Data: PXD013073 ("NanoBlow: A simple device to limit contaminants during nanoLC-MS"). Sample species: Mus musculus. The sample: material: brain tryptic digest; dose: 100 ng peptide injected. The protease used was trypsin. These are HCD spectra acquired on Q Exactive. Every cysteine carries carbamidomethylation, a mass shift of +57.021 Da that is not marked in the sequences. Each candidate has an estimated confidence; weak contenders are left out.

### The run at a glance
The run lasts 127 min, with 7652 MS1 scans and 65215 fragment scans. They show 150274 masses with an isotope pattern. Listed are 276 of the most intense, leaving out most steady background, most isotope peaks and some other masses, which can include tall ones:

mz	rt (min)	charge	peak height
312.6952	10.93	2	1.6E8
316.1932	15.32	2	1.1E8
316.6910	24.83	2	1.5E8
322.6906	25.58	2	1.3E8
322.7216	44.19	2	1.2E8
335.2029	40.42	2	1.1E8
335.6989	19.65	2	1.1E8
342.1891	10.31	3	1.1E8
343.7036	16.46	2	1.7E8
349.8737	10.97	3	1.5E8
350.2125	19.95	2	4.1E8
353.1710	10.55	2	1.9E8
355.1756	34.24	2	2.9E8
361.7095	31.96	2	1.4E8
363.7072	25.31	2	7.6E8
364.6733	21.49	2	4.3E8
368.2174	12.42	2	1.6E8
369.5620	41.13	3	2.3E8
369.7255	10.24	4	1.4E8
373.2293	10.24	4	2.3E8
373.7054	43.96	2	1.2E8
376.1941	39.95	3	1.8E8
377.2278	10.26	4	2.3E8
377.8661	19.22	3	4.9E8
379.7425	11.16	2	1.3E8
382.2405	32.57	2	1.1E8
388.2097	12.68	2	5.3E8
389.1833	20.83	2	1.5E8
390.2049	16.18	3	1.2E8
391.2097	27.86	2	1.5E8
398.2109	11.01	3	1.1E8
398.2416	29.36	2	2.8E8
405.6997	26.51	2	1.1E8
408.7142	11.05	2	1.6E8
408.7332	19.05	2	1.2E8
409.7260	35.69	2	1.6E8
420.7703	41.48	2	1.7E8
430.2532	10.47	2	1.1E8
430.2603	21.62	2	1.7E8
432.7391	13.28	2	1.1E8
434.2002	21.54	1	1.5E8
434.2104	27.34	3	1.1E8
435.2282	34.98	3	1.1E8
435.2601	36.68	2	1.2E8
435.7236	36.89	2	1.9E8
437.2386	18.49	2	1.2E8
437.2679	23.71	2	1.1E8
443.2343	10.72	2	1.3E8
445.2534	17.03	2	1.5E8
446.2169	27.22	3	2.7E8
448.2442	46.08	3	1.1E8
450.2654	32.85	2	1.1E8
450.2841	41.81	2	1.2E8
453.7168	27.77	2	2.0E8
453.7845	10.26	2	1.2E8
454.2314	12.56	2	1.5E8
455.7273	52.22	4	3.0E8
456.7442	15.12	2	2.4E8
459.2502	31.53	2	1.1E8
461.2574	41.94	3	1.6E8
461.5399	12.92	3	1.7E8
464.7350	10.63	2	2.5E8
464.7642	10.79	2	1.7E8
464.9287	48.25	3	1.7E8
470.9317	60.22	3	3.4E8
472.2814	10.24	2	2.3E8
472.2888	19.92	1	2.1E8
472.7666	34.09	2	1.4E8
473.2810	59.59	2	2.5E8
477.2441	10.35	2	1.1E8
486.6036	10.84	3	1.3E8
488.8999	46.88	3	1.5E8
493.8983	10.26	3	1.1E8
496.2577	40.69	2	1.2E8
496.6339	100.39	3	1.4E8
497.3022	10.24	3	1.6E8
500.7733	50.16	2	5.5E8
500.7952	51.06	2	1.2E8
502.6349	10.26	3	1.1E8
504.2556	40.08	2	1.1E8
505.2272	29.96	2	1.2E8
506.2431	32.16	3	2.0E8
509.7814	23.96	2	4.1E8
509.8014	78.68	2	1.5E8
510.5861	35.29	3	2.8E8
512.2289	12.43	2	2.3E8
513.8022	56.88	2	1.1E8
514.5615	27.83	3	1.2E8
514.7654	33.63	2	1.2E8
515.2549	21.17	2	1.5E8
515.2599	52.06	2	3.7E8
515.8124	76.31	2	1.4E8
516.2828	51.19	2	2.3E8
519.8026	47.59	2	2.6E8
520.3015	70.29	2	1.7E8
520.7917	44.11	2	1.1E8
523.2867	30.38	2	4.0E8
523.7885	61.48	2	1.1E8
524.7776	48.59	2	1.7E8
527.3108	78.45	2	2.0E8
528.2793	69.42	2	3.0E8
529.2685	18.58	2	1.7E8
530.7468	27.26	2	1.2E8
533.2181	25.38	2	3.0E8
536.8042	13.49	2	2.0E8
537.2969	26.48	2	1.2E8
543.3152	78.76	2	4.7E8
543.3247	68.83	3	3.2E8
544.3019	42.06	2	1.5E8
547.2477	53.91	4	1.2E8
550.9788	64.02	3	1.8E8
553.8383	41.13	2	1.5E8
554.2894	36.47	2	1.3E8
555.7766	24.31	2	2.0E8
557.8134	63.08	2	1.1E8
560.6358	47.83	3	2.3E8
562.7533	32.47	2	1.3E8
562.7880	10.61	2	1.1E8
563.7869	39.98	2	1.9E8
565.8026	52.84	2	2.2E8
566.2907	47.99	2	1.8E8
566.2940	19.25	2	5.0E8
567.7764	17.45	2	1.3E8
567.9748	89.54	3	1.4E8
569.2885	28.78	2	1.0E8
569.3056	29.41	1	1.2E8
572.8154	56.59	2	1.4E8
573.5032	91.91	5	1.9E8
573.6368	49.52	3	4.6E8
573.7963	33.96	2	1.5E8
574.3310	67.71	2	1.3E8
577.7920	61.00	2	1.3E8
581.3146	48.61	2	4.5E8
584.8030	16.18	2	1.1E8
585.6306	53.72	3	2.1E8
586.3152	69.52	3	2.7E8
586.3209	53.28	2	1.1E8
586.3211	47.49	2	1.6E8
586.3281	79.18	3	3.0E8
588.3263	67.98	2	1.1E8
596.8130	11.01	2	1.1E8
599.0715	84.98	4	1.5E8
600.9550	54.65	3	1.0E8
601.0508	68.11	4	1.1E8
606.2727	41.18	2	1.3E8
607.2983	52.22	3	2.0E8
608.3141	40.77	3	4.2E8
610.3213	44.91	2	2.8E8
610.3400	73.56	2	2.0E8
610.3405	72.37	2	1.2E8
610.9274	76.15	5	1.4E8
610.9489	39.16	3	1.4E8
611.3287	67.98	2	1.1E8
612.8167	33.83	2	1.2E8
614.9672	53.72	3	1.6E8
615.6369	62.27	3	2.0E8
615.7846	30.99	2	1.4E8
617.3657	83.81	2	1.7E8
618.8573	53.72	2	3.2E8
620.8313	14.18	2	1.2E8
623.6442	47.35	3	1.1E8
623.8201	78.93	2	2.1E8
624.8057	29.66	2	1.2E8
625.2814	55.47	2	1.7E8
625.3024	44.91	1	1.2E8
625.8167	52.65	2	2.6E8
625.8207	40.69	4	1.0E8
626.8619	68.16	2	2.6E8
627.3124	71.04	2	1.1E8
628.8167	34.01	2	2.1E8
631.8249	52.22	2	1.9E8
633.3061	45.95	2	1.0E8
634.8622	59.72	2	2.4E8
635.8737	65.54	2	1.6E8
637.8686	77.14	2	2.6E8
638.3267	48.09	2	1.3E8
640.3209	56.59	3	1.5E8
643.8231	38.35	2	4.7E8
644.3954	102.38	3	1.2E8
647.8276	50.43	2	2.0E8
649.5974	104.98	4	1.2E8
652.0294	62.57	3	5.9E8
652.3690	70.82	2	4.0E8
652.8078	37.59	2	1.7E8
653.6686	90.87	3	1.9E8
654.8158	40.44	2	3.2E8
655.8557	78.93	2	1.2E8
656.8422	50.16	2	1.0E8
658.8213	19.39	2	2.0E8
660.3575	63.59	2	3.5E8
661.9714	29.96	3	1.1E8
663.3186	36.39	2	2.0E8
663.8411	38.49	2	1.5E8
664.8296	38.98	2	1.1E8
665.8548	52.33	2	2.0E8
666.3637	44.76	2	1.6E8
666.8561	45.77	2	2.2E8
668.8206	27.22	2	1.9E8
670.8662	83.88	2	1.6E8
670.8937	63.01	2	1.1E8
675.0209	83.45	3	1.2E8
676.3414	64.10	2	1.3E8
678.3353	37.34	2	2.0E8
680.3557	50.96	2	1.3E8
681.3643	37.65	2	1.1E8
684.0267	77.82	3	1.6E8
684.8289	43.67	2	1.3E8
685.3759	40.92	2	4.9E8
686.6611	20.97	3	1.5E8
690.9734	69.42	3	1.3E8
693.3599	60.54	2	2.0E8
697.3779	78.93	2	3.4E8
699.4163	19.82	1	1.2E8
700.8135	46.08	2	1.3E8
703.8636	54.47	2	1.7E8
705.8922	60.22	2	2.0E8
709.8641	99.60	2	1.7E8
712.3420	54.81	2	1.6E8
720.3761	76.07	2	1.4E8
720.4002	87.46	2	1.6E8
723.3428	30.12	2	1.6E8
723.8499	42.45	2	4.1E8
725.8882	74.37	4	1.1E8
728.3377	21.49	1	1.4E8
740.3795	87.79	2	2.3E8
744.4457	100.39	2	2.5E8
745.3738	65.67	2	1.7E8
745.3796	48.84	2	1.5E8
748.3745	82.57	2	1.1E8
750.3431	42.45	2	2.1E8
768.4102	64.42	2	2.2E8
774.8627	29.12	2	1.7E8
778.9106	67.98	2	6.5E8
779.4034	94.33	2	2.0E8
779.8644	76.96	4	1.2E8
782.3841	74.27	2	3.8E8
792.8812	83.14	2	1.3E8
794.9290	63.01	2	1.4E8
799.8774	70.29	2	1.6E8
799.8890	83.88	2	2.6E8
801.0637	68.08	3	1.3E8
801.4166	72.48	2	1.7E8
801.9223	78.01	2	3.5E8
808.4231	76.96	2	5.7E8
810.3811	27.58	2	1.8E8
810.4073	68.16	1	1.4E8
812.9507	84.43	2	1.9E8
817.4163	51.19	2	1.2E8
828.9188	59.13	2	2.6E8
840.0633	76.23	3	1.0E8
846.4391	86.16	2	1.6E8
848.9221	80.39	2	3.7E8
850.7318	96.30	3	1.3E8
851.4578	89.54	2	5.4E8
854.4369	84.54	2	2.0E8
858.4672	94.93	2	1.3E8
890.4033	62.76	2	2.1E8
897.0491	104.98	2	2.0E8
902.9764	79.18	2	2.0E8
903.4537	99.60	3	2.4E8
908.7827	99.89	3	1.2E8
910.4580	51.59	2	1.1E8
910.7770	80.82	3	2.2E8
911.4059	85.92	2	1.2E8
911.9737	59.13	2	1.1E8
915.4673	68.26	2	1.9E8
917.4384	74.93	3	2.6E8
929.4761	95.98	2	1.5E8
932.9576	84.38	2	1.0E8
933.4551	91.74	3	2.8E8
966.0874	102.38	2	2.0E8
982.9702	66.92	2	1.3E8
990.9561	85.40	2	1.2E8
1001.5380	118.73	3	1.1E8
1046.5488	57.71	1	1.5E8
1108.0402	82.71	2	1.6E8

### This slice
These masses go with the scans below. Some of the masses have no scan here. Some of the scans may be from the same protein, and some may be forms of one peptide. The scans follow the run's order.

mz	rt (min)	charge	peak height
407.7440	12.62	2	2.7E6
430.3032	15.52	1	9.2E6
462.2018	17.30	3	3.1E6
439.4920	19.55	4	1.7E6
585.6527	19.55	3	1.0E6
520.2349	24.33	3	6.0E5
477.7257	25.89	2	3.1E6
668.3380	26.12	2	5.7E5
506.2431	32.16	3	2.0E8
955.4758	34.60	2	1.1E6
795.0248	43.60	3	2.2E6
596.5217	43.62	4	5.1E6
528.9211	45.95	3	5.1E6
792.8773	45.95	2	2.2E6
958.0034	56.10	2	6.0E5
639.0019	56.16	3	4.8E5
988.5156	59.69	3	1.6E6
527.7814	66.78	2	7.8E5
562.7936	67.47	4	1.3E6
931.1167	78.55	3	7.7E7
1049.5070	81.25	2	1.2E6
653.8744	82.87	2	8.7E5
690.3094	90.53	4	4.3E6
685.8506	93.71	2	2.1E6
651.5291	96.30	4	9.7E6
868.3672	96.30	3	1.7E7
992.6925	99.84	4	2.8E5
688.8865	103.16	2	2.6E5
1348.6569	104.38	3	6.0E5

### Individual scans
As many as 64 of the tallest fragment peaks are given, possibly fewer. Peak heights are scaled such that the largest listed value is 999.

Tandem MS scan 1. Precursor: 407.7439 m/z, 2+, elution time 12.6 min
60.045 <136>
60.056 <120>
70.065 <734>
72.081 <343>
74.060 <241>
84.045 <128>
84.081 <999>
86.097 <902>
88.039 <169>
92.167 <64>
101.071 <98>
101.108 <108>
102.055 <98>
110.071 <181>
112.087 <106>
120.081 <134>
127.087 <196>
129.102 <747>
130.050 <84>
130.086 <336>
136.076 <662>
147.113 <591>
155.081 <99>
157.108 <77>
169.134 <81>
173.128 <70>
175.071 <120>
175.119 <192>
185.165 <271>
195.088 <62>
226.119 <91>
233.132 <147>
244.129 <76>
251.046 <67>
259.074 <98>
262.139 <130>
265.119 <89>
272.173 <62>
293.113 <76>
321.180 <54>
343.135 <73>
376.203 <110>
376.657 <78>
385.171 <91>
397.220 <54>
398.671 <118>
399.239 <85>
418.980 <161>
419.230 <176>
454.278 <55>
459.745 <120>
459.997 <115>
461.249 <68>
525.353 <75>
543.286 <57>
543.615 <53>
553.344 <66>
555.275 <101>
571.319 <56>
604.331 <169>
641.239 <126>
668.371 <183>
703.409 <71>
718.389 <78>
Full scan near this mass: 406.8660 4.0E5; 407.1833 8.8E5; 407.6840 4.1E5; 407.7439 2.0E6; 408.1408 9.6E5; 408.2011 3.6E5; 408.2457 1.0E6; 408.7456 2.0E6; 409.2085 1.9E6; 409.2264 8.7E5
Possible peptides:
#1 RPLSVDK, 0.95
Fragment assignments: imm. K-NH3 = 84.081, imm. L/I = 86.097, y1-H2O = 129.102, imm. P = 70.065, y1 = 147.113, imm. V = 72.081, y1-NH3 = 130.086, b6 = 668.371, imm. D = 88.039, imm. S = 60.045, y2 = 262.139, imm. K = 101.108, imm. R-NH3 = 112.087, y2-H2O = 244.129, a5 = 525.353, b5 = 553.344, b4 = 454.278, y6-NH3²⁺ = 321.180

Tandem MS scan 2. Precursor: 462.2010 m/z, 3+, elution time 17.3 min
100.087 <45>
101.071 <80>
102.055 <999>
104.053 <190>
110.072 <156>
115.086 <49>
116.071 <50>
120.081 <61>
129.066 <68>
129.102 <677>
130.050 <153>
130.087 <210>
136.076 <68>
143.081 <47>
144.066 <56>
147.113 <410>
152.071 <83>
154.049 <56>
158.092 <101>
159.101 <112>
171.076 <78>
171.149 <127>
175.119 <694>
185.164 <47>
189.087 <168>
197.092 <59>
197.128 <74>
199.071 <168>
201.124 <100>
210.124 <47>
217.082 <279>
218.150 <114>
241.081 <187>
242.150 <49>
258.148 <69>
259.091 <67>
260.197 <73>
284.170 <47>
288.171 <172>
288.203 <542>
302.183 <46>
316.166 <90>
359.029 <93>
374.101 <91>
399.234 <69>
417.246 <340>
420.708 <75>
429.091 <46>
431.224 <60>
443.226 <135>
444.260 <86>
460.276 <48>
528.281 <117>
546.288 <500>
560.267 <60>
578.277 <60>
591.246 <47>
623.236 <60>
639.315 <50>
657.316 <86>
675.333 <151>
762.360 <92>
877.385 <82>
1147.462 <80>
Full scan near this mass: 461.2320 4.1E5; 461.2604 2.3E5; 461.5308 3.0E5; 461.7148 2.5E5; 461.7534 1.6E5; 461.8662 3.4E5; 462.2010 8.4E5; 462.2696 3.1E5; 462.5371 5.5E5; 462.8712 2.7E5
Possible peptides:
#1 TTSSMDPNDM[Oxidation]LR at M+1, 0.30
#2 TTSSM[Oxidation]DPNDMLR at M+1, 0.10
Fragment assignments, taking the likeliest candidate: y1 = 175.119, y2 = 288.203, imm. M = 104.053, y1-NH3 = 158.092, b6 = 623.236, y10²⁺ = 591.246

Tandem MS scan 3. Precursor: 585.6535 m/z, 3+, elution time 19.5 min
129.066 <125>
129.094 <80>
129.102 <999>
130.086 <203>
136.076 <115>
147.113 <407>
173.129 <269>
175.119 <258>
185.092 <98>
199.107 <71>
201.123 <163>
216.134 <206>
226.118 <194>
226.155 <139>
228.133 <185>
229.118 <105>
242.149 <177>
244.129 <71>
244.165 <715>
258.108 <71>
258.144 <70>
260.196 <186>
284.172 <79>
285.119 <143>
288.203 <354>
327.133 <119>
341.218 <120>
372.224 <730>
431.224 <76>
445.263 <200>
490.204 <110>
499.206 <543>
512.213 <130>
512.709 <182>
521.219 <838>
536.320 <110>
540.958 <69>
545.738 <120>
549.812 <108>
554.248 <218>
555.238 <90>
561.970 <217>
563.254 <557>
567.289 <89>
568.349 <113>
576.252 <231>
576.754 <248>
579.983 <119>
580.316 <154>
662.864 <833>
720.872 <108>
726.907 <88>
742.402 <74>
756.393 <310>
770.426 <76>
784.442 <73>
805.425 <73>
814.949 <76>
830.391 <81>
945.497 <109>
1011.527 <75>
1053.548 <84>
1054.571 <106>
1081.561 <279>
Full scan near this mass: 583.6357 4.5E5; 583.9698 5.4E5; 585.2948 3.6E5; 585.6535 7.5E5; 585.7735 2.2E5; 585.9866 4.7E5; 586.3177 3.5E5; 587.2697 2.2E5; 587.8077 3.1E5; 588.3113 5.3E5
Possible peptides:
#1 AGSSKPEASRPLTTGAPK, 0.99
Fragment assignments: y1-H2O = 129.102, y13²⁺ = 662.864, y4 = 372.224, y2 = 244.165, y1 = 147.113, b16²⁺ = 756.393, y17³⁺ = 561.970, y1-NH3 = 130.086, int GAP = 226.118, y5-H2O²⁺ = 228.133, b4-H2O = 285.119, y2-H2O = 226.155, b2 = 129.066, b15²⁺ = 720.872, y11²⁺ = 549.812, y14²⁺ = 726.907, b5 = 431.224, y15²⁺ = 770.426, y16-NH3²⁺ = 805.425

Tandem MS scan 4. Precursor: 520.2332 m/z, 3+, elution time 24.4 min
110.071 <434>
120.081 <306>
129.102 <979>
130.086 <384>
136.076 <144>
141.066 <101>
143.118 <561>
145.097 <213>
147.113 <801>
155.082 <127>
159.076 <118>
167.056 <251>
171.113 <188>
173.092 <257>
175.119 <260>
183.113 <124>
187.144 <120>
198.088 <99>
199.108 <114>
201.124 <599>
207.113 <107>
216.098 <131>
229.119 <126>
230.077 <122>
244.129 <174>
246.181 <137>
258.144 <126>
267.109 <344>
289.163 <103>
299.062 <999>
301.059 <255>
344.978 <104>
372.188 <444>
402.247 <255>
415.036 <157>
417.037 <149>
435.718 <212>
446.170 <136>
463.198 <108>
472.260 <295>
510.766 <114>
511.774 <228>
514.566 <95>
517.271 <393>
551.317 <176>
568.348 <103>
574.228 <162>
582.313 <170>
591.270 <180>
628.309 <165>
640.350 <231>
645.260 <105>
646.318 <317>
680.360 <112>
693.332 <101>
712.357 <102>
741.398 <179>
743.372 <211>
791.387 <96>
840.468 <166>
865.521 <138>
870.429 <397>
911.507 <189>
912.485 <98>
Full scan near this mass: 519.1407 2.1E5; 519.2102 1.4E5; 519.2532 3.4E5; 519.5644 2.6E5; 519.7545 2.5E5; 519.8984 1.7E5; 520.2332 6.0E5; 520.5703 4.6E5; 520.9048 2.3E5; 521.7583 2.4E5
Possible peptides:
#1 H[Oxidation]EYQANGPEDLNR, 0.40
Fragment assignments: y6²⁺ = 372.188, imm. H = 110.071, y4 = 517.271, y5 = 646.318, y1 = 175.119, y3 = 402.247, y6 = 743.372, y5-H2O = 628.309, b4 = 574.228, imm. Y = 136.076, b3 = 446.170, b5 = 645.260, y2 = 289.163, precursor-NH3³⁺ = 514.566

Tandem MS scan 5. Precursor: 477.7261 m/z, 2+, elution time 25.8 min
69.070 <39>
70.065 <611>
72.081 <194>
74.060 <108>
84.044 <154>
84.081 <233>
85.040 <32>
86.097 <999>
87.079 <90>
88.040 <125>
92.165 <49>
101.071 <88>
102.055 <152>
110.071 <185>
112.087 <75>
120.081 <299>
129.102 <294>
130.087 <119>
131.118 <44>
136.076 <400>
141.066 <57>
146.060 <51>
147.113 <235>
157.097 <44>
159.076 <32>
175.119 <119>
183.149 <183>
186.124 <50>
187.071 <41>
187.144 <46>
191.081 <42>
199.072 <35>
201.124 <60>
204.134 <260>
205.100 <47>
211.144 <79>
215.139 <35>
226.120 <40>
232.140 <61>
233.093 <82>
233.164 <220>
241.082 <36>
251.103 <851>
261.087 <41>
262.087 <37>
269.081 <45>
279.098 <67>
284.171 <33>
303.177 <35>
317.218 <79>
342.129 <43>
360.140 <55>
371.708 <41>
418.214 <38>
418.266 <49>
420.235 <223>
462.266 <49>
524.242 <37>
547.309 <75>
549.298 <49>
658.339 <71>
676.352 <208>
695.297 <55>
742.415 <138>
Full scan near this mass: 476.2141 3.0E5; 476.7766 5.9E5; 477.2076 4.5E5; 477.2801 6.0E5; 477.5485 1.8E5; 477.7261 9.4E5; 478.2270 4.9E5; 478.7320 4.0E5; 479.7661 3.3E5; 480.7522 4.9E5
Possible peptides:
#1 DYEETIGK, 0.99
Fragment assignments: imm. L/I = 86.097, a2 = 251.103, imm. Y = 136.076, y1-H2O = 129.102, y2 = 204.134, y1 = 147.113, imm. K-NH3 = 84.081, y6 = 676.352, imm. E-H2O = 84.044, imm. E = 102.055, a1 = 88.040, y1-NH3 = 130.087, imm. T = 74.060, y3 = 317.218, y5 = 547.309, y6-H2O = 658.339, b2 = 279.098, y4-NH3²⁺ = 201.124, int EET = 360.140, y2-H2O = 186.124, y4 = 418.266, int TI-CO = 187.144, int EET-H2O = 342.129, b2-H2O = 261.087, int TI = 215.139

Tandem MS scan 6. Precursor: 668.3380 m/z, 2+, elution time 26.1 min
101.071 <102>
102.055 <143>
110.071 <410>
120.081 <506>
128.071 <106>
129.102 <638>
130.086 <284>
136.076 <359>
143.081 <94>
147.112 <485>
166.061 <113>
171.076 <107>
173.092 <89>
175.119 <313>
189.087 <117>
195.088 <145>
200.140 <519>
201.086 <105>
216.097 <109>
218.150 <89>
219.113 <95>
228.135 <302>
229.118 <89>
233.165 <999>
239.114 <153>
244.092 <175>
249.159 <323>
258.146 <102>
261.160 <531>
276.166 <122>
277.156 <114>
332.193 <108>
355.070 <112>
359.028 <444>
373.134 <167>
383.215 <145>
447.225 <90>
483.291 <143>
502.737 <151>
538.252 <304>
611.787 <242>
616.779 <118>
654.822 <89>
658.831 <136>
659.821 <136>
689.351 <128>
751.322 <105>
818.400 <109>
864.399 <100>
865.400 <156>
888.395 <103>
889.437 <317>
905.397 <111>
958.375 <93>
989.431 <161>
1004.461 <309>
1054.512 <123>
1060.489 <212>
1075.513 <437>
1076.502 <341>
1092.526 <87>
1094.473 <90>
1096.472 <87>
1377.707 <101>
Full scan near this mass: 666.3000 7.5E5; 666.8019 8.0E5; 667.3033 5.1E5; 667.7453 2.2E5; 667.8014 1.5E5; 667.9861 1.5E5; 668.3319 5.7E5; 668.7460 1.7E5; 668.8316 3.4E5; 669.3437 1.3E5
Possible peptides:
#1 KM[Oxidation]KQDLEDANK, 0.95
Fragment assignments: y1-H2O = 129.102, y2 = 261.160, y1 = 147.112, b9 = 1075.513, b7 = 889.437, b8 = 1004.461, b9²⁺ = 538.252, y1-NH3 = 130.086, b8²⁺ = 502.737, imm. E = 102.055, precursor-NH3²⁺ = 659.821, y6 = 689.351, y3 = 332.193, imm. Q = 101.071, y4 = 447.225

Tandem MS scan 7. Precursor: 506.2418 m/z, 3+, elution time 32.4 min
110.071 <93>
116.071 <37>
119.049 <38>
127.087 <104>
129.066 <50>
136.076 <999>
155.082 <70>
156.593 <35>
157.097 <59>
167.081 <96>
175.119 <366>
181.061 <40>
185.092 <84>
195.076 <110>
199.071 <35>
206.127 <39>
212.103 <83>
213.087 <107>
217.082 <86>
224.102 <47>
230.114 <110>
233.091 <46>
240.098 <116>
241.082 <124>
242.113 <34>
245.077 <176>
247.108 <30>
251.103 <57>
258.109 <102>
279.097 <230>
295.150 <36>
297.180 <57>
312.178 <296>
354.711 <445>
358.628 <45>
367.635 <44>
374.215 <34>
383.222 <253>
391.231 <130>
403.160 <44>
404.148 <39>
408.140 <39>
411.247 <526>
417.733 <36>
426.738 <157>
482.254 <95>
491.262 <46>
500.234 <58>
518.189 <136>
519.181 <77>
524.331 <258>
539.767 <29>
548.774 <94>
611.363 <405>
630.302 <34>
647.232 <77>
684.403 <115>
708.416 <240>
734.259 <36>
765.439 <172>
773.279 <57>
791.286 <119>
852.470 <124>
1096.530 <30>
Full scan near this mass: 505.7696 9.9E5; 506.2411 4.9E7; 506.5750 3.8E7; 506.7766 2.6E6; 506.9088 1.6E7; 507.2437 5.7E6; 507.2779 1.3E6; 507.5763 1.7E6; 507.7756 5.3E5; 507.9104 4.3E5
Possible peptides:
#1 QEYDESGPSIVHR, 0.99
Fragment assignments: imm. Y = 136.076, y3 = 411.247, y6²⁺ = 354.711, y5 = 611.363, y1 = 175.119, y2 = 312.178, y4 = 524.331, y7²⁺ = 383.222, y6 = 708.416, int YD = 279.097, int DE = 245.077, y7 = 765.439, y8²⁺ = 426.738, b4-H2O = 518.189, y8 = 852.470, b2-NH3 = 241.082, b7-H2O = 791.286, b2-H2O = 240.098, a2 = 230.114, int GP-CO = 127.087, b2 = 258.109, int PS-H2O = 167.081, y9-H2O²⁺ = 482.254, y10²⁺ = 548.774, imm. H = 110.071, int ES = 217.082, int PS = 185.092, b5-H2O = 647.232, int GP = 155.082, int PS-CO = 157.097, precursor-H2O³⁺ = 500.234, int YD-CO = 251.103, y5-H2O²⁺ = 297.180, int SGP-H2O = 224.102, y9²⁺ = 491.262, b3-H2O = 403.160, y3²⁺ = 206.127, int EYD = 408.140, b3-NH3 = 404.148, y8-H2O²⁺ = 417.733, b6-H2O = 734.259, y2-NH3 = 295.150, int ES-H2O = 199.071, y2²⁺ = 156.593, int SGP = 242.113, y11²⁺ = 630.302, y7-H2O²⁺ = 374.215, y10 = 1096.530, y10-H2O²⁺ = 539.767

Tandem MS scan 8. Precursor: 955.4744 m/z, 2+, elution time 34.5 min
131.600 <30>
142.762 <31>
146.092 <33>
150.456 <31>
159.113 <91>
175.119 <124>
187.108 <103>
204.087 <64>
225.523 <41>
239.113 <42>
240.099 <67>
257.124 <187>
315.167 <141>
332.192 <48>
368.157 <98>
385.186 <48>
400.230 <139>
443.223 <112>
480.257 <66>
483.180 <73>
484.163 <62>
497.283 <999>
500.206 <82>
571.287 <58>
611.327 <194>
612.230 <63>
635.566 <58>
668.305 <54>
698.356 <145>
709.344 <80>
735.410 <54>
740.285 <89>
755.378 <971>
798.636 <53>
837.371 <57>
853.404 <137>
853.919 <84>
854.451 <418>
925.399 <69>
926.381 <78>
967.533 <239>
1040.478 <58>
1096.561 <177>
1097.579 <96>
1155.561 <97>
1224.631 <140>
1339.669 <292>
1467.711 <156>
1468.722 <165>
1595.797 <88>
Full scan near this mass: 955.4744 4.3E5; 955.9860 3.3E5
Possible peptides:
#1 SVQQQDQELVGSNPPQR, 0.99
Fragment assignments: y4 = 497.283, y7 = 755.378, y8 = 854.451, y12 = 1339.669, y9 = 967.533, y5 = 611.327, int QQ = 257.124, y10 = 1096.561, y13 M+1 = 1468.722, y13 = 1467.711, y6 = 698.356, b3 = 315.167, y11 = 1224.631, y3 = 400.230, y15-H2O²⁺ = 853.404, y1 = 175.119, b4 = 443.223, b2 = 187.108, b10 = 1155.561, a2 = 159.113, y14 = 1595.797, y15-NH3²⁺ = 853.919, int QQQD = 500.206, b8-NH3 = 926.381, b8-H2O = 925.399, y4-NH3 = 480.257, b5 = 571.287, b6-H2O = 668.305, int QQQ = 385.186

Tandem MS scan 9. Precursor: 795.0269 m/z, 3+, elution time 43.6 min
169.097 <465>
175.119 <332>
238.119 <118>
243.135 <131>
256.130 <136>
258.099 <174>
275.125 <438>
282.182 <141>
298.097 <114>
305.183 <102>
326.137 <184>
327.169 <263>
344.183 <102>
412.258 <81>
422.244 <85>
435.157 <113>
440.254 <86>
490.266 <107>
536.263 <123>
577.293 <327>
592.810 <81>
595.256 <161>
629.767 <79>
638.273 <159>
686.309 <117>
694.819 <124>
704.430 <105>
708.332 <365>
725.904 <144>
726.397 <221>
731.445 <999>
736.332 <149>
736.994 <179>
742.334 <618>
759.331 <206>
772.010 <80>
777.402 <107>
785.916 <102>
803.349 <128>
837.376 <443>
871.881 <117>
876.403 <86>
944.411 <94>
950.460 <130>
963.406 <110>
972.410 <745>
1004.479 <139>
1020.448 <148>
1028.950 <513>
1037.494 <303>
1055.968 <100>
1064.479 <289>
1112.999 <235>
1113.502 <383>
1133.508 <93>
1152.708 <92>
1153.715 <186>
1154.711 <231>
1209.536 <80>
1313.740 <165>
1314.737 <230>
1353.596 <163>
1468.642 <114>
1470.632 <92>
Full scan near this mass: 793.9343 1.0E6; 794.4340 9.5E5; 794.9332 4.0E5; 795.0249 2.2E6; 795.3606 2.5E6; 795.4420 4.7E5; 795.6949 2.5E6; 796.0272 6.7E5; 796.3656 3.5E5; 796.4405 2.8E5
Possible peptides:
#1 ASPALGSGHHDGSGDSLEMSSLDR, 0.99
Fragment assignments: y19²⁺ = 972.410, y22³⁺ = 742.334, y20²⁺ = 1028.950, int PA = 169.097, y7 = 837.376, int HH = 275.125, y22²⁺ M+1 = 1113.502, y6 = 708.332, y1 = 175.119, y5 = 577.293, y9 = 1037.494, y21²⁺ = 1064.479, b4 = 327.169, y22²⁺ = 1112.999, y13 = 1353.596, y9-NH3 = 1020.448, int PAL = 282.182, b3 = 256.130, int LE = 243.135, y8 = 950.460, y15²⁺ = 803.349, b3-H2O = 238.119, y16²⁺ = 871.881, y14 = 1468.642, int EMSS = 435.157, y19-H2O²⁺ = 963.406, y4 = 490.266, y21-NH3²⁺ = 1055.968, b5 = 440.254, b5-H2O = 422.244, a5 = 412.258, y11 = 1209.536

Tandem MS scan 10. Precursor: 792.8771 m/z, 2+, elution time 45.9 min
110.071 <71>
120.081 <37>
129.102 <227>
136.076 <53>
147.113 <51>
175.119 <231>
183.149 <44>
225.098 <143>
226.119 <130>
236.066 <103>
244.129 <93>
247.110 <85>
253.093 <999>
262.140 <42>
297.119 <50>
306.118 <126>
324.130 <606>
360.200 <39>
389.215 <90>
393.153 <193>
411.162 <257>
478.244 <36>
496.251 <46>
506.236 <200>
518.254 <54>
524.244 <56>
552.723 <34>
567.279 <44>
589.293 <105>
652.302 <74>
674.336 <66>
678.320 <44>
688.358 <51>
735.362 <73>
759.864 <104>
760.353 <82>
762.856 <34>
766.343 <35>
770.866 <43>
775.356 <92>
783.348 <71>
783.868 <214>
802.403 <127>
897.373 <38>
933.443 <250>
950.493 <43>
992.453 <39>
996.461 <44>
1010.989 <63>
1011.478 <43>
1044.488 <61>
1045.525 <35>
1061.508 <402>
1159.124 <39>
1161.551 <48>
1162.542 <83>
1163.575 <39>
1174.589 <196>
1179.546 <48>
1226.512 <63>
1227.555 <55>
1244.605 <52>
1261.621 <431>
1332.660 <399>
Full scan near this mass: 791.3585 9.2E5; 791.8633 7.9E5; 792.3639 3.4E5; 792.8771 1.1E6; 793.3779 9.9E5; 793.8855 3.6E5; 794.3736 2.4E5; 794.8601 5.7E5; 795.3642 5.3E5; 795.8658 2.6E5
Possible peptides:
#1 DHASIQMNVAEVDR, 0.99
Fragment assignments: b2 = 253.093, b3 = 324.130, y11 = 1261.621, y9 = 1061.508, y12 = 1332.660, b4 = 411.162, y8 = 933.443, y1 = 175.119, precursor-H2O²⁺ = 783.868, b5-H2O = 506.236, y10 = 1174.589, b4-H2O = 393.153, a2 = 225.098, y7 = 802.403, b3-H2O = 306.118, y5 = 589.293, y3 = 389.215, b6 = 652.302, y13²⁺ = 735.362, imm. H = 110.071, b7 = 783.348, y9-NH3 = 1044.488, b5 = 524.244, y4 = 518.254, y11-NH3 = 1244.605, y6 = 688.358, a5 = 496.251, b9 = 996.461

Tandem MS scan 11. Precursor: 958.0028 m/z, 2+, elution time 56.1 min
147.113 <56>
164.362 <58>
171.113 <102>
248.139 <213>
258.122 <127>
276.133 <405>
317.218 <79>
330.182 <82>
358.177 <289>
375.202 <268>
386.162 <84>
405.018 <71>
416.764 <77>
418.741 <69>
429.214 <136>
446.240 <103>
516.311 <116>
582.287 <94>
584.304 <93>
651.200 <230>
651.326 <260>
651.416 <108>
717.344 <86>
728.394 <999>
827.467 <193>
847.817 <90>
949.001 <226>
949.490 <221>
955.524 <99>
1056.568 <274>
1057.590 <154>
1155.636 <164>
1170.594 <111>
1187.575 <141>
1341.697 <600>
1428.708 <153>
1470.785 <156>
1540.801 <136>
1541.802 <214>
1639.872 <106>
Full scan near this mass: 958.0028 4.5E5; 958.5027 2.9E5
Possible peptides:
#1 QFVAQGEVTQVPDAQAVK, 0.99
Fragment assignments: y7 = 728.394, y13 = 1341.697, b2 = 276.133, b3-NH3 = 358.177, y10 = 1056.568, b3 = 375.202, precursor-H2O²⁺ = 949.001, precursor-NH3²⁺ = 949.490, y15 M+1 = 1541.802, a2 = 248.139, y8 = 827.467, y11 = 1155.636, y15 = 1540.801, b4-NH3 = 429.214, b2-H2O = 258.122, y5 = 516.311, y16 = 1639.872, b4 = 446.240, int VA = 171.113, y9 = 955.524, int PDAQAV = 582.287, y3 = 317.218, y1 = 147.113

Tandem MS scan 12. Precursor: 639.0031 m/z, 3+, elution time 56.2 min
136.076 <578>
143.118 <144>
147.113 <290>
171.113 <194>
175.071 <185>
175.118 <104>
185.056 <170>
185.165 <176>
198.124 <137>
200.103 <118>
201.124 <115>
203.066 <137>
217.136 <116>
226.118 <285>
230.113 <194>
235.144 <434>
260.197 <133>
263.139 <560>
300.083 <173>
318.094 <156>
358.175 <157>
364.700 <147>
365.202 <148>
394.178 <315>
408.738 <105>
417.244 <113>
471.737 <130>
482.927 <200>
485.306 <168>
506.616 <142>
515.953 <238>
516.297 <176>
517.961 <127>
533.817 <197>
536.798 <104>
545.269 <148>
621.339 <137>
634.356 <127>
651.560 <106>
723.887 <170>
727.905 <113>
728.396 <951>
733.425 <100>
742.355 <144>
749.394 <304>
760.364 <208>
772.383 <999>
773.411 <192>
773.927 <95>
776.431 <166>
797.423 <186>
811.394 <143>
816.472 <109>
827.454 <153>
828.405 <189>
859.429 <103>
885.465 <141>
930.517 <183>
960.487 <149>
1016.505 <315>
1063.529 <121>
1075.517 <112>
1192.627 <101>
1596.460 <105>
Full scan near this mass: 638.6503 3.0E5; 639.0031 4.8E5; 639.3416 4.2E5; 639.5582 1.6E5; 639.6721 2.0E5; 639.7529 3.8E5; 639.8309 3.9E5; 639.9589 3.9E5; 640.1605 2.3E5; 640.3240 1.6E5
The same neutral mass as scan 11, in a different charge state and at about the same time. Shared peaks include scan 11's y1, y7 and y8.
Possible peptides:
#1 QFVAQGEVTQVPDAQAVK, 0.90
Fragment assignments: y7 = 728.396, y1 = 147.113, b7 = 760.364, b3-NH3 = 358.175, y8 = 827.454, b9 = 960.487, y7²⁺ = 364.700, b7-H2O = 742.355, y17-NH3²⁺ = 885.465, b8 = 859.429

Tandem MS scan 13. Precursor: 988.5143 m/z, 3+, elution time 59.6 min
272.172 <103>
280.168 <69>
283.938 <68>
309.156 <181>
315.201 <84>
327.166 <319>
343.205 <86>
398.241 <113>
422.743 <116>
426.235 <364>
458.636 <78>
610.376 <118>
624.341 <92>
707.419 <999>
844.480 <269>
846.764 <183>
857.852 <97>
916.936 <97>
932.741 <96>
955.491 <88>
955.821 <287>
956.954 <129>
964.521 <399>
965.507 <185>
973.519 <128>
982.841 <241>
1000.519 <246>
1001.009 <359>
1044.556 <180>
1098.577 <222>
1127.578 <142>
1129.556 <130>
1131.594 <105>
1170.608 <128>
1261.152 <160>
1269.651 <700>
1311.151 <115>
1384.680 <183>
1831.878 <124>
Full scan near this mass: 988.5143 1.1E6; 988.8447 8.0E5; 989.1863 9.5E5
Possible peptides:
#1 VPTQPTSGPVPTTQIQEASAEHPPAVAPR, 0.90
Fragment assignments: y7 = 707.419, y25²⁺ = 1269.651, b10 = 964.521, b4 = 426.235, int PTQ = 327.166, y28³⁺ M+1 = 955.821, y8 = 844.480, y19²⁺ = 1000.519, precursor-NH3³⁺ = 982.841, y21²⁺ = 1098.577, int PTQ-H2O = 309.156, y10 = 1044.556, y25-NH3²⁺ = 1261.152, y9 = 973.519, y23²⁺ = 1170.608, y6 = 610.376, y8²⁺ = 422.743, b26²⁺ = 1311.151, a4 = 398.241, y11 = 1131.594, y2 = 272.172, b6 = 624.341, y28³⁺ = 955.491, y3 = 343.205, b3-H2O = 280.168

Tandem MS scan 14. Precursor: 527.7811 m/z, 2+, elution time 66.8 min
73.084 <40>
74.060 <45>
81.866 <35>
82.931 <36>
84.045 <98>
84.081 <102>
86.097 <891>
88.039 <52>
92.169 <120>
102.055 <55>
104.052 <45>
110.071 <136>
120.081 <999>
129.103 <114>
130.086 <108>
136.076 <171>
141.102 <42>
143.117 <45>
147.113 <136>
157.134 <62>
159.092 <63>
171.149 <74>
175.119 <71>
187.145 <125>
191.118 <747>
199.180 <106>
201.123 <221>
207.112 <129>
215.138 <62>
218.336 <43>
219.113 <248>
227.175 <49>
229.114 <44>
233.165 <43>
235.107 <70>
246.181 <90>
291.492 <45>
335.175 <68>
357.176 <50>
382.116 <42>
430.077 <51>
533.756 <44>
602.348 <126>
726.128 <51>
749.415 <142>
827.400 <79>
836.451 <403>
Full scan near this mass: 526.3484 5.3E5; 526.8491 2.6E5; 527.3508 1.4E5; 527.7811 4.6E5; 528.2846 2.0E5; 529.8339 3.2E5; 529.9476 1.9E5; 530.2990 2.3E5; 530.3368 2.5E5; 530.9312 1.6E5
Possible peptides:
#1 AFSFLNEVK, 0.99
Fragment assignments: imm. F = 120.081, imm. L/I = 86.097, a2 = 191.118, y7 = 836.451, b2 = 219.113, y6 = 749.415, y1 = 147.113, int FS-CO = 207.112, y5 = 602.348, y1-H2O = 129.103, y1-NH3 = 130.086, imm. K-NH3 = 84.081, imm. E-H2O = 84.045, y2 = 246.181, int FS = 235.107, imm. E = 102.055, int LNE = 357.176

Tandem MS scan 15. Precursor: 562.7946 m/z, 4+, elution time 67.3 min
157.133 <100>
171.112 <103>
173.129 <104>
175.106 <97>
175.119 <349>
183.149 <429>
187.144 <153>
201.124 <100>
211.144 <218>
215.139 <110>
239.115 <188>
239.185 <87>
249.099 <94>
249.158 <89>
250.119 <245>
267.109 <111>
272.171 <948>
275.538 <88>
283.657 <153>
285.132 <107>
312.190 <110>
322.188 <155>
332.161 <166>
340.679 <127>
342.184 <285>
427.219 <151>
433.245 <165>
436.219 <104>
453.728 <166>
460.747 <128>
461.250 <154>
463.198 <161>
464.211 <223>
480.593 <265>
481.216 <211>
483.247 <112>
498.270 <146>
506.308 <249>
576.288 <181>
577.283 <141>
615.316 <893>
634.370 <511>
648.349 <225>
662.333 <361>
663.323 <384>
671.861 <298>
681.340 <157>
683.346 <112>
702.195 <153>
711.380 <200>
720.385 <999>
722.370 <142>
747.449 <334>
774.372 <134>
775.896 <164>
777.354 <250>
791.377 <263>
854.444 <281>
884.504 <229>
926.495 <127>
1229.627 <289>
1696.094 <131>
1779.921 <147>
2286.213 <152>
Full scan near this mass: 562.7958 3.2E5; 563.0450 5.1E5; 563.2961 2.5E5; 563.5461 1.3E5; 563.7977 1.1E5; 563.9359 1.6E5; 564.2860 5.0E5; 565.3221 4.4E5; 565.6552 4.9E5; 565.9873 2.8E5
Possible peptides:
#1 NQHTLSQPLTDEHLQALFR, 0.99
Fragment assignments: y12²⁺ = 720.385, y10²⁺ = 615.316, y5 = 634.370, int PL-CO = 183.149, b6-H2O = 663.323, y1 = 175.119, y6 = 747.449, y11²⁺ = 671.861, y10 = 1229.627, y12³⁺ = 480.593, b7-H2O = 791.377, y4 = 506.308, y7 = 884.504, int PL = 211.144, b4 = 481.216, y12-H2O²⁺ = 711.380, int HT = 239.115, b5-H2O = 576.288, b8²⁺ = 453.728, b6-H2O²⁺ = 332.161, y13-NH3²⁺ = 775.896, b6 = 681.340, y2 = 322.188, int TL-CO = 187.144, int PLTD = 427.219, y8-H2O²⁺ = 498.270, y16-NH3²⁺ = 926.495, int EH = 267.109, int PLT = 312.190, int TL = 215.139, int LS-CO = 173.129, int LS = 201.124, int EH-H2O = 249.099

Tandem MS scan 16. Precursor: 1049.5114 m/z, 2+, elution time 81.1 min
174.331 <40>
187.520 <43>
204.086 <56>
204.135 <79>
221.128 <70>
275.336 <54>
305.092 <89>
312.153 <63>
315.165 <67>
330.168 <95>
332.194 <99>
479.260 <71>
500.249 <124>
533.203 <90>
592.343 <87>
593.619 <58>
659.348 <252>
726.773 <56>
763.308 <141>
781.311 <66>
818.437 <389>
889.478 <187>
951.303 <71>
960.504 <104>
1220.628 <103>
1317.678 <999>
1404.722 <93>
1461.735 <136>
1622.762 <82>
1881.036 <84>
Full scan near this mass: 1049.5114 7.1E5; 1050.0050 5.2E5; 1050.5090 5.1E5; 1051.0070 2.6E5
Possible peptides:
#1 LDTFCGSPPYAAPELFQGK, 0.99
Fragment assignments: y12 = 1317.678, y7 = 818.437, y12²⁺ = 659.348, y8 = 889.478, b7-H2O = 763.308, y14 = 1461.735, int PPYAA = 500.249, y9 = 960.504, y11 = 1220.628, y3 = 332.194, b3 = 330.168, y13 = 1404.722, int CGS = 305.092, y5 = 592.343, y2 = 204.135, y4 = 479.260, y3-NH3 = 315.165, b7 = 781.311, b3-H2O = 312.153

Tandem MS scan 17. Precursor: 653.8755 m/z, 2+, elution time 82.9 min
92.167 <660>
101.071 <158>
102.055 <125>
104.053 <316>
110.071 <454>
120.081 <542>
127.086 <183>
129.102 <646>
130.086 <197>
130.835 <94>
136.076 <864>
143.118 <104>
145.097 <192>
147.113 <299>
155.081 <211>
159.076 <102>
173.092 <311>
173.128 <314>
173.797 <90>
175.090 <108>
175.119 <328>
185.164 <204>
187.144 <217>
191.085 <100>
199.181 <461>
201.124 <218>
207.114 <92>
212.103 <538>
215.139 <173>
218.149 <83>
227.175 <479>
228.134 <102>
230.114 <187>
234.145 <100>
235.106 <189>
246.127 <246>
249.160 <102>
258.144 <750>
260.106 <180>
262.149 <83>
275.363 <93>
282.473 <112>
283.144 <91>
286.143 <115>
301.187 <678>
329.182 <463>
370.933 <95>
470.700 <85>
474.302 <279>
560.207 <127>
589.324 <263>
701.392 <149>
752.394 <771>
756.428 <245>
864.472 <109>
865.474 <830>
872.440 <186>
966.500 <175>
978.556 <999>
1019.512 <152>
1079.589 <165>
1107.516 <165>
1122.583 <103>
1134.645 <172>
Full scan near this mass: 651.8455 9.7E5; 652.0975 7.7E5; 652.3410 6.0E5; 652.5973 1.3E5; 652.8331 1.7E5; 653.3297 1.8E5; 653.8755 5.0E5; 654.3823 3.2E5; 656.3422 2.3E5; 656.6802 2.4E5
Possible peptides:
#1 ATGVLLYDLVSR, 0.99
Fragment assignments: y8 = 978.556, imm. Y = 136.076, y7 = 865.474, y6 = 752.394, int TGV = 258.144, a4 = 301.187, b3-H2O = 212.103, b4 = 329.182, y1 = 175.119, b2 = 173.092, y4 = 474.302, y5 = 589.324, b2-H2O = 155.081, a2 = 145.097, b3 = 230.114, y10 = 1134.645, y2 = 262.149

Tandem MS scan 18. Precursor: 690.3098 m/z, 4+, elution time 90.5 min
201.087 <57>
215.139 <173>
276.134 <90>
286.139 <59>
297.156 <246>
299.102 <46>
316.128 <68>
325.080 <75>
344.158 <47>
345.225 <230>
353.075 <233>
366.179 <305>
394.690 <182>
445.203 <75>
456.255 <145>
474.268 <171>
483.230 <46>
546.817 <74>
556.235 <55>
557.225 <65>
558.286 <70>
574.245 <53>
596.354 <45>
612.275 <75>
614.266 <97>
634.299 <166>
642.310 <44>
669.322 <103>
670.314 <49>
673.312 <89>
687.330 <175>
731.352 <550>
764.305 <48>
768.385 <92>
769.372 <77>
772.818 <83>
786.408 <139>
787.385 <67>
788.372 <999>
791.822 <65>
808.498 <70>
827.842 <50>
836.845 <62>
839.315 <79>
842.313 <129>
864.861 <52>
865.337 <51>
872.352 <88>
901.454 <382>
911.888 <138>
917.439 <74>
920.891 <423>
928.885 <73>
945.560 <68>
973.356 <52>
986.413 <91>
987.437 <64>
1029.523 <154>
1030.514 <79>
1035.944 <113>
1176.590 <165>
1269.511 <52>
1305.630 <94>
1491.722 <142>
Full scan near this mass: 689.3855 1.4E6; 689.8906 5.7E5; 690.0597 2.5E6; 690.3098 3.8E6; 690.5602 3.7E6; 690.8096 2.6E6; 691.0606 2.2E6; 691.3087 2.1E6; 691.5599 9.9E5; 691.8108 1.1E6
Possible peptides: unidentified

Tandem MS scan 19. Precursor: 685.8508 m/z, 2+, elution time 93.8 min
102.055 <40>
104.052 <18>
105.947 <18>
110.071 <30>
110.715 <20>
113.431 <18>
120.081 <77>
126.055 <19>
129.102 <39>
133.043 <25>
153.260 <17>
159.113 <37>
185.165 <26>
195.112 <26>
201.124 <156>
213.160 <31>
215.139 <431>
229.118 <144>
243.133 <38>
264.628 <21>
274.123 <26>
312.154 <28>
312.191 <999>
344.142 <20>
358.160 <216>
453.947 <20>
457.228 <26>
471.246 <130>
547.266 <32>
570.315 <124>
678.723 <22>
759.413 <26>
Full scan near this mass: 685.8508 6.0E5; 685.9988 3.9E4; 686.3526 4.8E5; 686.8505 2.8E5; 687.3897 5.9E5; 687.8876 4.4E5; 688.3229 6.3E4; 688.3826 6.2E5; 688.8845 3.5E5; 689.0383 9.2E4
Possible peptides:
#1 DLEIVLCSEPPV, 0.99
Fragment assignments: y3 = 312.191, y2 = 215.139, b3 = 358.160, a2 = 201.124, b2 = 229.118, b4 = 471.246, b5 = 570.315, imm. E = 102.055, int LE = 243.133, int IV = 213.160, int IV-CO = 185.165, int LC = 274.123, int PP = 195.112, imm. C(cam) = 133.043

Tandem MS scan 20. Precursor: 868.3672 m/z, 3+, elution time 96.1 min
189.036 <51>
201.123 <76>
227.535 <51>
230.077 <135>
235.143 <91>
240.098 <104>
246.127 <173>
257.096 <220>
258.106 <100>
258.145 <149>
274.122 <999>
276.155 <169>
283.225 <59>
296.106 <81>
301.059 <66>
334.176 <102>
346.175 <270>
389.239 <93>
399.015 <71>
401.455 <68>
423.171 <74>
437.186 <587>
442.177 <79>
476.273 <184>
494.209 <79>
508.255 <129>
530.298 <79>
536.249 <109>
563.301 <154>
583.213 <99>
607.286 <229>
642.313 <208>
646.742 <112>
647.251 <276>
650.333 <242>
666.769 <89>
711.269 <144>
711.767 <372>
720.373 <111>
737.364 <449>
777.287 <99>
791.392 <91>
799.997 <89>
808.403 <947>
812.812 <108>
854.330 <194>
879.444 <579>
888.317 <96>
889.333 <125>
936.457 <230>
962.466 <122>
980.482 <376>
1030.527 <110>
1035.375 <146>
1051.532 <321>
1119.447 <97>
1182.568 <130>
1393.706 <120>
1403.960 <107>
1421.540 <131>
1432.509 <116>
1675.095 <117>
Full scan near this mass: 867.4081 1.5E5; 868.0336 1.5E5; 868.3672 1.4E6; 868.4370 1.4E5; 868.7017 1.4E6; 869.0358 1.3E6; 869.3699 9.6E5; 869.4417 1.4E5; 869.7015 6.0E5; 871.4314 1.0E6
Possible peptides:
#1 LCYVALDFEQEMATAASSSSLEK with an iron(III) ion in place of three protons (+52.911 Da) (unlocalised), 0.90
Fragment assignments: b2 = 274.122, y8 = 808.403, b3 = 437.186, y9 = 879.444, y7 = 737.364, y10 = 980.482, y11 = 1051.532, y6 = 650.333, b5 = 607.286, y4 = 476.273, a2 = 246.127, y2 = 276.155, y5 = 563.301, y2-H2O = 258.145, b8 = 1035.375, b11 = 1421.540, y12 = 1182.568, a4 = 508.255, y10-H2O = 962.466, b6 = 720.373, b4 = 536.249, int EQ-H2O = 240.098, int YVA = 334.176, int EQ = 258.106, b7 = 888.317, y3 = 389.239, y8-NH3 = 791.392, int CYVA = 494.209, int SL = 201.123, int CYV = 423.171

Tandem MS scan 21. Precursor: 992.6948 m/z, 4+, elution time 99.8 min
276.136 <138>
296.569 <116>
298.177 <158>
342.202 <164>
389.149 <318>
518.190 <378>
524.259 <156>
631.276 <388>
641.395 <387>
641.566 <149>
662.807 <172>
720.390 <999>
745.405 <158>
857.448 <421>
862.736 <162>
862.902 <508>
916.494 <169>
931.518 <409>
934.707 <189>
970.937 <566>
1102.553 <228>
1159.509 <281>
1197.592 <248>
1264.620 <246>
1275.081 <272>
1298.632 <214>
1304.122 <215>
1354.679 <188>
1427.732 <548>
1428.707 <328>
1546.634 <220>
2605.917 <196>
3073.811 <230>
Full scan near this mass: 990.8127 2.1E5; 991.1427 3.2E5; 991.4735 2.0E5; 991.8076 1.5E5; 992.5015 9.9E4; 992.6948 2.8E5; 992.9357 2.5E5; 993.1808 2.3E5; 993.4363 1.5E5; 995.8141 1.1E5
Possible peptides:
#1 CVEELPEWNFDGSSTFQSEGSNSDMYLHPVAMFR at M+1, 0.55
#2 CVEELPEWNFDGSSTFQSEGSNSN[Deamidated]MYLHPVAMFR at M+1, 0.20
#3 CVEELPEWNFDGSSTFQSEGSN[Deamidated]SNMYLHPVAMFR at M+1, 0.15
Fragment assignments, taking the likeliest candidate: y6 = 720.390, y17²⁺ = 970.937, y15²⁺ = 862.902, y7 = 857.448, b5 = 631.276, b4 = 518.190, b3 = 389.149, y10 = 1264.620, b13-NH3 = 1546.634, y4 = 524.259, int FQ = 276.136

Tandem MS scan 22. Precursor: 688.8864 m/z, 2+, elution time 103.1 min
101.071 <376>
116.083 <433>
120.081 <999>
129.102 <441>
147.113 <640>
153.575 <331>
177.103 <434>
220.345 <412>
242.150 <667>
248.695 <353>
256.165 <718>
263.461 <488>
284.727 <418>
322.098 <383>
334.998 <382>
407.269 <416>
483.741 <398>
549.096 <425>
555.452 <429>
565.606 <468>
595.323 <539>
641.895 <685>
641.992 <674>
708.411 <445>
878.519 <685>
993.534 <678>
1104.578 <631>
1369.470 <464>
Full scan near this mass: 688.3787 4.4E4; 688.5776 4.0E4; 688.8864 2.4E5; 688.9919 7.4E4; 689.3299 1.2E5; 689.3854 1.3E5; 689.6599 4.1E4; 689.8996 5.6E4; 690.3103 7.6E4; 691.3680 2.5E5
Possible peptides:
#1 AAIQDGLLGMFLK, 0.99
Fragment assignments: imm. F = 120.081, b3 = 256.165, y8 = 878.519, y9 = 993.534, y1 = 147.113, y10-NH3 = 1104.578, y5 = 595.323, y6 = 708.411, y1-H2O = 129.102, y3 = 407.269, imm. Q = 101.071

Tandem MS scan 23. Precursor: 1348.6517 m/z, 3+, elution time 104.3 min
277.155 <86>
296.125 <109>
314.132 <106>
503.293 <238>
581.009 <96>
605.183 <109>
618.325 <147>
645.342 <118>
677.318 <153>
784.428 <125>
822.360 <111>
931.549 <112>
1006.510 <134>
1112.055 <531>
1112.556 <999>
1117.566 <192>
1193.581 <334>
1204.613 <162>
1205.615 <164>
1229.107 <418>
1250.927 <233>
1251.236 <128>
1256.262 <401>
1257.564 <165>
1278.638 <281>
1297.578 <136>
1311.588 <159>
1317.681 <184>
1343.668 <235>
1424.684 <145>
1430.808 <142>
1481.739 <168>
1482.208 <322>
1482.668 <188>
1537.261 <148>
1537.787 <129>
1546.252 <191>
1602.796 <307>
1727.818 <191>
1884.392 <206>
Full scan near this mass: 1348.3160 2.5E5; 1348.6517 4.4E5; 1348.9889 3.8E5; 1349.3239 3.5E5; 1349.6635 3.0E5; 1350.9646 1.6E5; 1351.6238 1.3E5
Possible peptides:
#1 LYPSESYLQN[Deamidated]YEVAYPDCSPVHLISEASLVDLNTR, 0.90
#2 LYPSESYLQ[Deamidated]NYEVAYPDCSPVHLISEASLVDLNTR, 0.10
Fragment assignments, taking the likeliest candidate: y20²⁺ M+1 = 1112.556, y20²⁺ = 1112.055, y22²⁺ = 1229.107, y21²⁺ = 1193.581, y26²⁺ = 1482.208, y28²⁺ = 1602.796, y23²⁺ = 1278.638, y4 = 503.293, y33²⁺ = 1884.392, y10 = 1117.566, y27²⁺ = 1546.252, y30²⁺ = 1727.818, y12 = 1317.681, y11 M+1 = 1205.615, y11 = 1204.613, b6 = 677.318, y27-H2O²⁺ = 1537.261, y5 = 618.325, y25²⁺ = 1424.684, y13 = 1430.808, y14²⁺ = 784.428, b7-H2O = 822.360, int PSE-H2O = 296.125, int PSE = 314.132, b2 = 277.155

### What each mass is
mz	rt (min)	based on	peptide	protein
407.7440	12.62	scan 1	RPLSVDK	Crtc1
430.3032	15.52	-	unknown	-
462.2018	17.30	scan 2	TTSSMDPNDM[Oxidation]LR at M+1 (only a guess)	Mark1, if the peptide is right
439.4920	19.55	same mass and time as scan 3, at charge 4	AGSSKPEASRPLTTGAPK	Ndufv3
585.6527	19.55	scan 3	AGSSKPEASRPLTTGAPK	Ndufv3
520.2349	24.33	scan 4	H[Oxidation]EYQANGPEDLNR (only a guess)	Dstn, if the peptide is right
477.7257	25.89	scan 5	DYEETIGK	Aldh7a1
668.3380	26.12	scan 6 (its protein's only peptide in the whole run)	KM[Oxidation]KQDLEDANK	Gcc1 (rests on one peptide)
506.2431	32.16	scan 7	QEYDESGPSIVHR	Actb (or a close relative)
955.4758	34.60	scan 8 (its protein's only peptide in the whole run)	SVQQQDQELVGSNPPQR	Dpp6 (rests on one peptide)
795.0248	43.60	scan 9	ASPALGSGHHDGSGDSLEMSSLDR	Tomm70
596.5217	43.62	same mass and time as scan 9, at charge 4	ASPALGSGHHDGSGDSLEMSSLDR	Tomm70
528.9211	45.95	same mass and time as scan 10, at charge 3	DHASIQMNVAEVDR	Rps21
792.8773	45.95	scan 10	DHASIQMNVAEVDR	Rps21
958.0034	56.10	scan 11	QFVAQGEVTQVPDAQAVK	Lgi3
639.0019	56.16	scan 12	QFVAQGEVTQVPDAQAVK	Lgi3
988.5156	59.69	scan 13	VPTQPTSGPVPTTQIQEASAEHPPAVAPR	Ndufv3
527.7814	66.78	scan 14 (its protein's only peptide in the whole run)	AFSFLNEVK	Vamp7 (rests on one peptide)
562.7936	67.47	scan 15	NQHTLSQPLTDEHLQALFR	Epm2aip1
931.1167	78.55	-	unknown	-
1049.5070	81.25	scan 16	LDTFCGSPPYAAPELFQGK	Mark1 (or a close relative)
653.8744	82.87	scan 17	ATGVLLYDLVSR	Qars1
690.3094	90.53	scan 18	unknown	-
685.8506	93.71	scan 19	DLEIVLCSEPPV	Calb2
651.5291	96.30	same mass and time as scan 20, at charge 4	LCYVALDFEQEMATAASSSSLEK, carrying an iron(III) ion in place of three protons (+52.911 Da) at an undetermined site	Actb (or a close relative)
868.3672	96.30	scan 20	LCYVALDFEQEMATAASSSSLEK plus an iron(III) ion in place of three protons (+52.911 Da), site not determined	Actb (or a close relative)
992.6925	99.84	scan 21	CVEELPEWNFDGSSTFQSEGSNSDMYLHPVAMFR at M+1 (uncertain)	Glul, if the peptide is right
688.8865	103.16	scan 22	AAIQDGLLGMFLK	Emc1
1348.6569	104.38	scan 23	LYPSESYLQN[Deamidated]YEVAYPDCSPVHLISEASLVDLNTR (site uncertain)	Mtarc2

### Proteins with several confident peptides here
- Scans 3 and 13: 2 peptides of NADH:ubiquinone oxidoreductase core subunit V3 (Ndufv3, Q3U422). These scans cover residues 184-201 and 297-325 of its 468 residues.
- Scans 7 and 20: 2 peptides of Actin, cytoplasmic 1 (Actb, P60710). These scans cover residues 216-238 and 360-372 of its 375 residues. Each could also come from a close relative.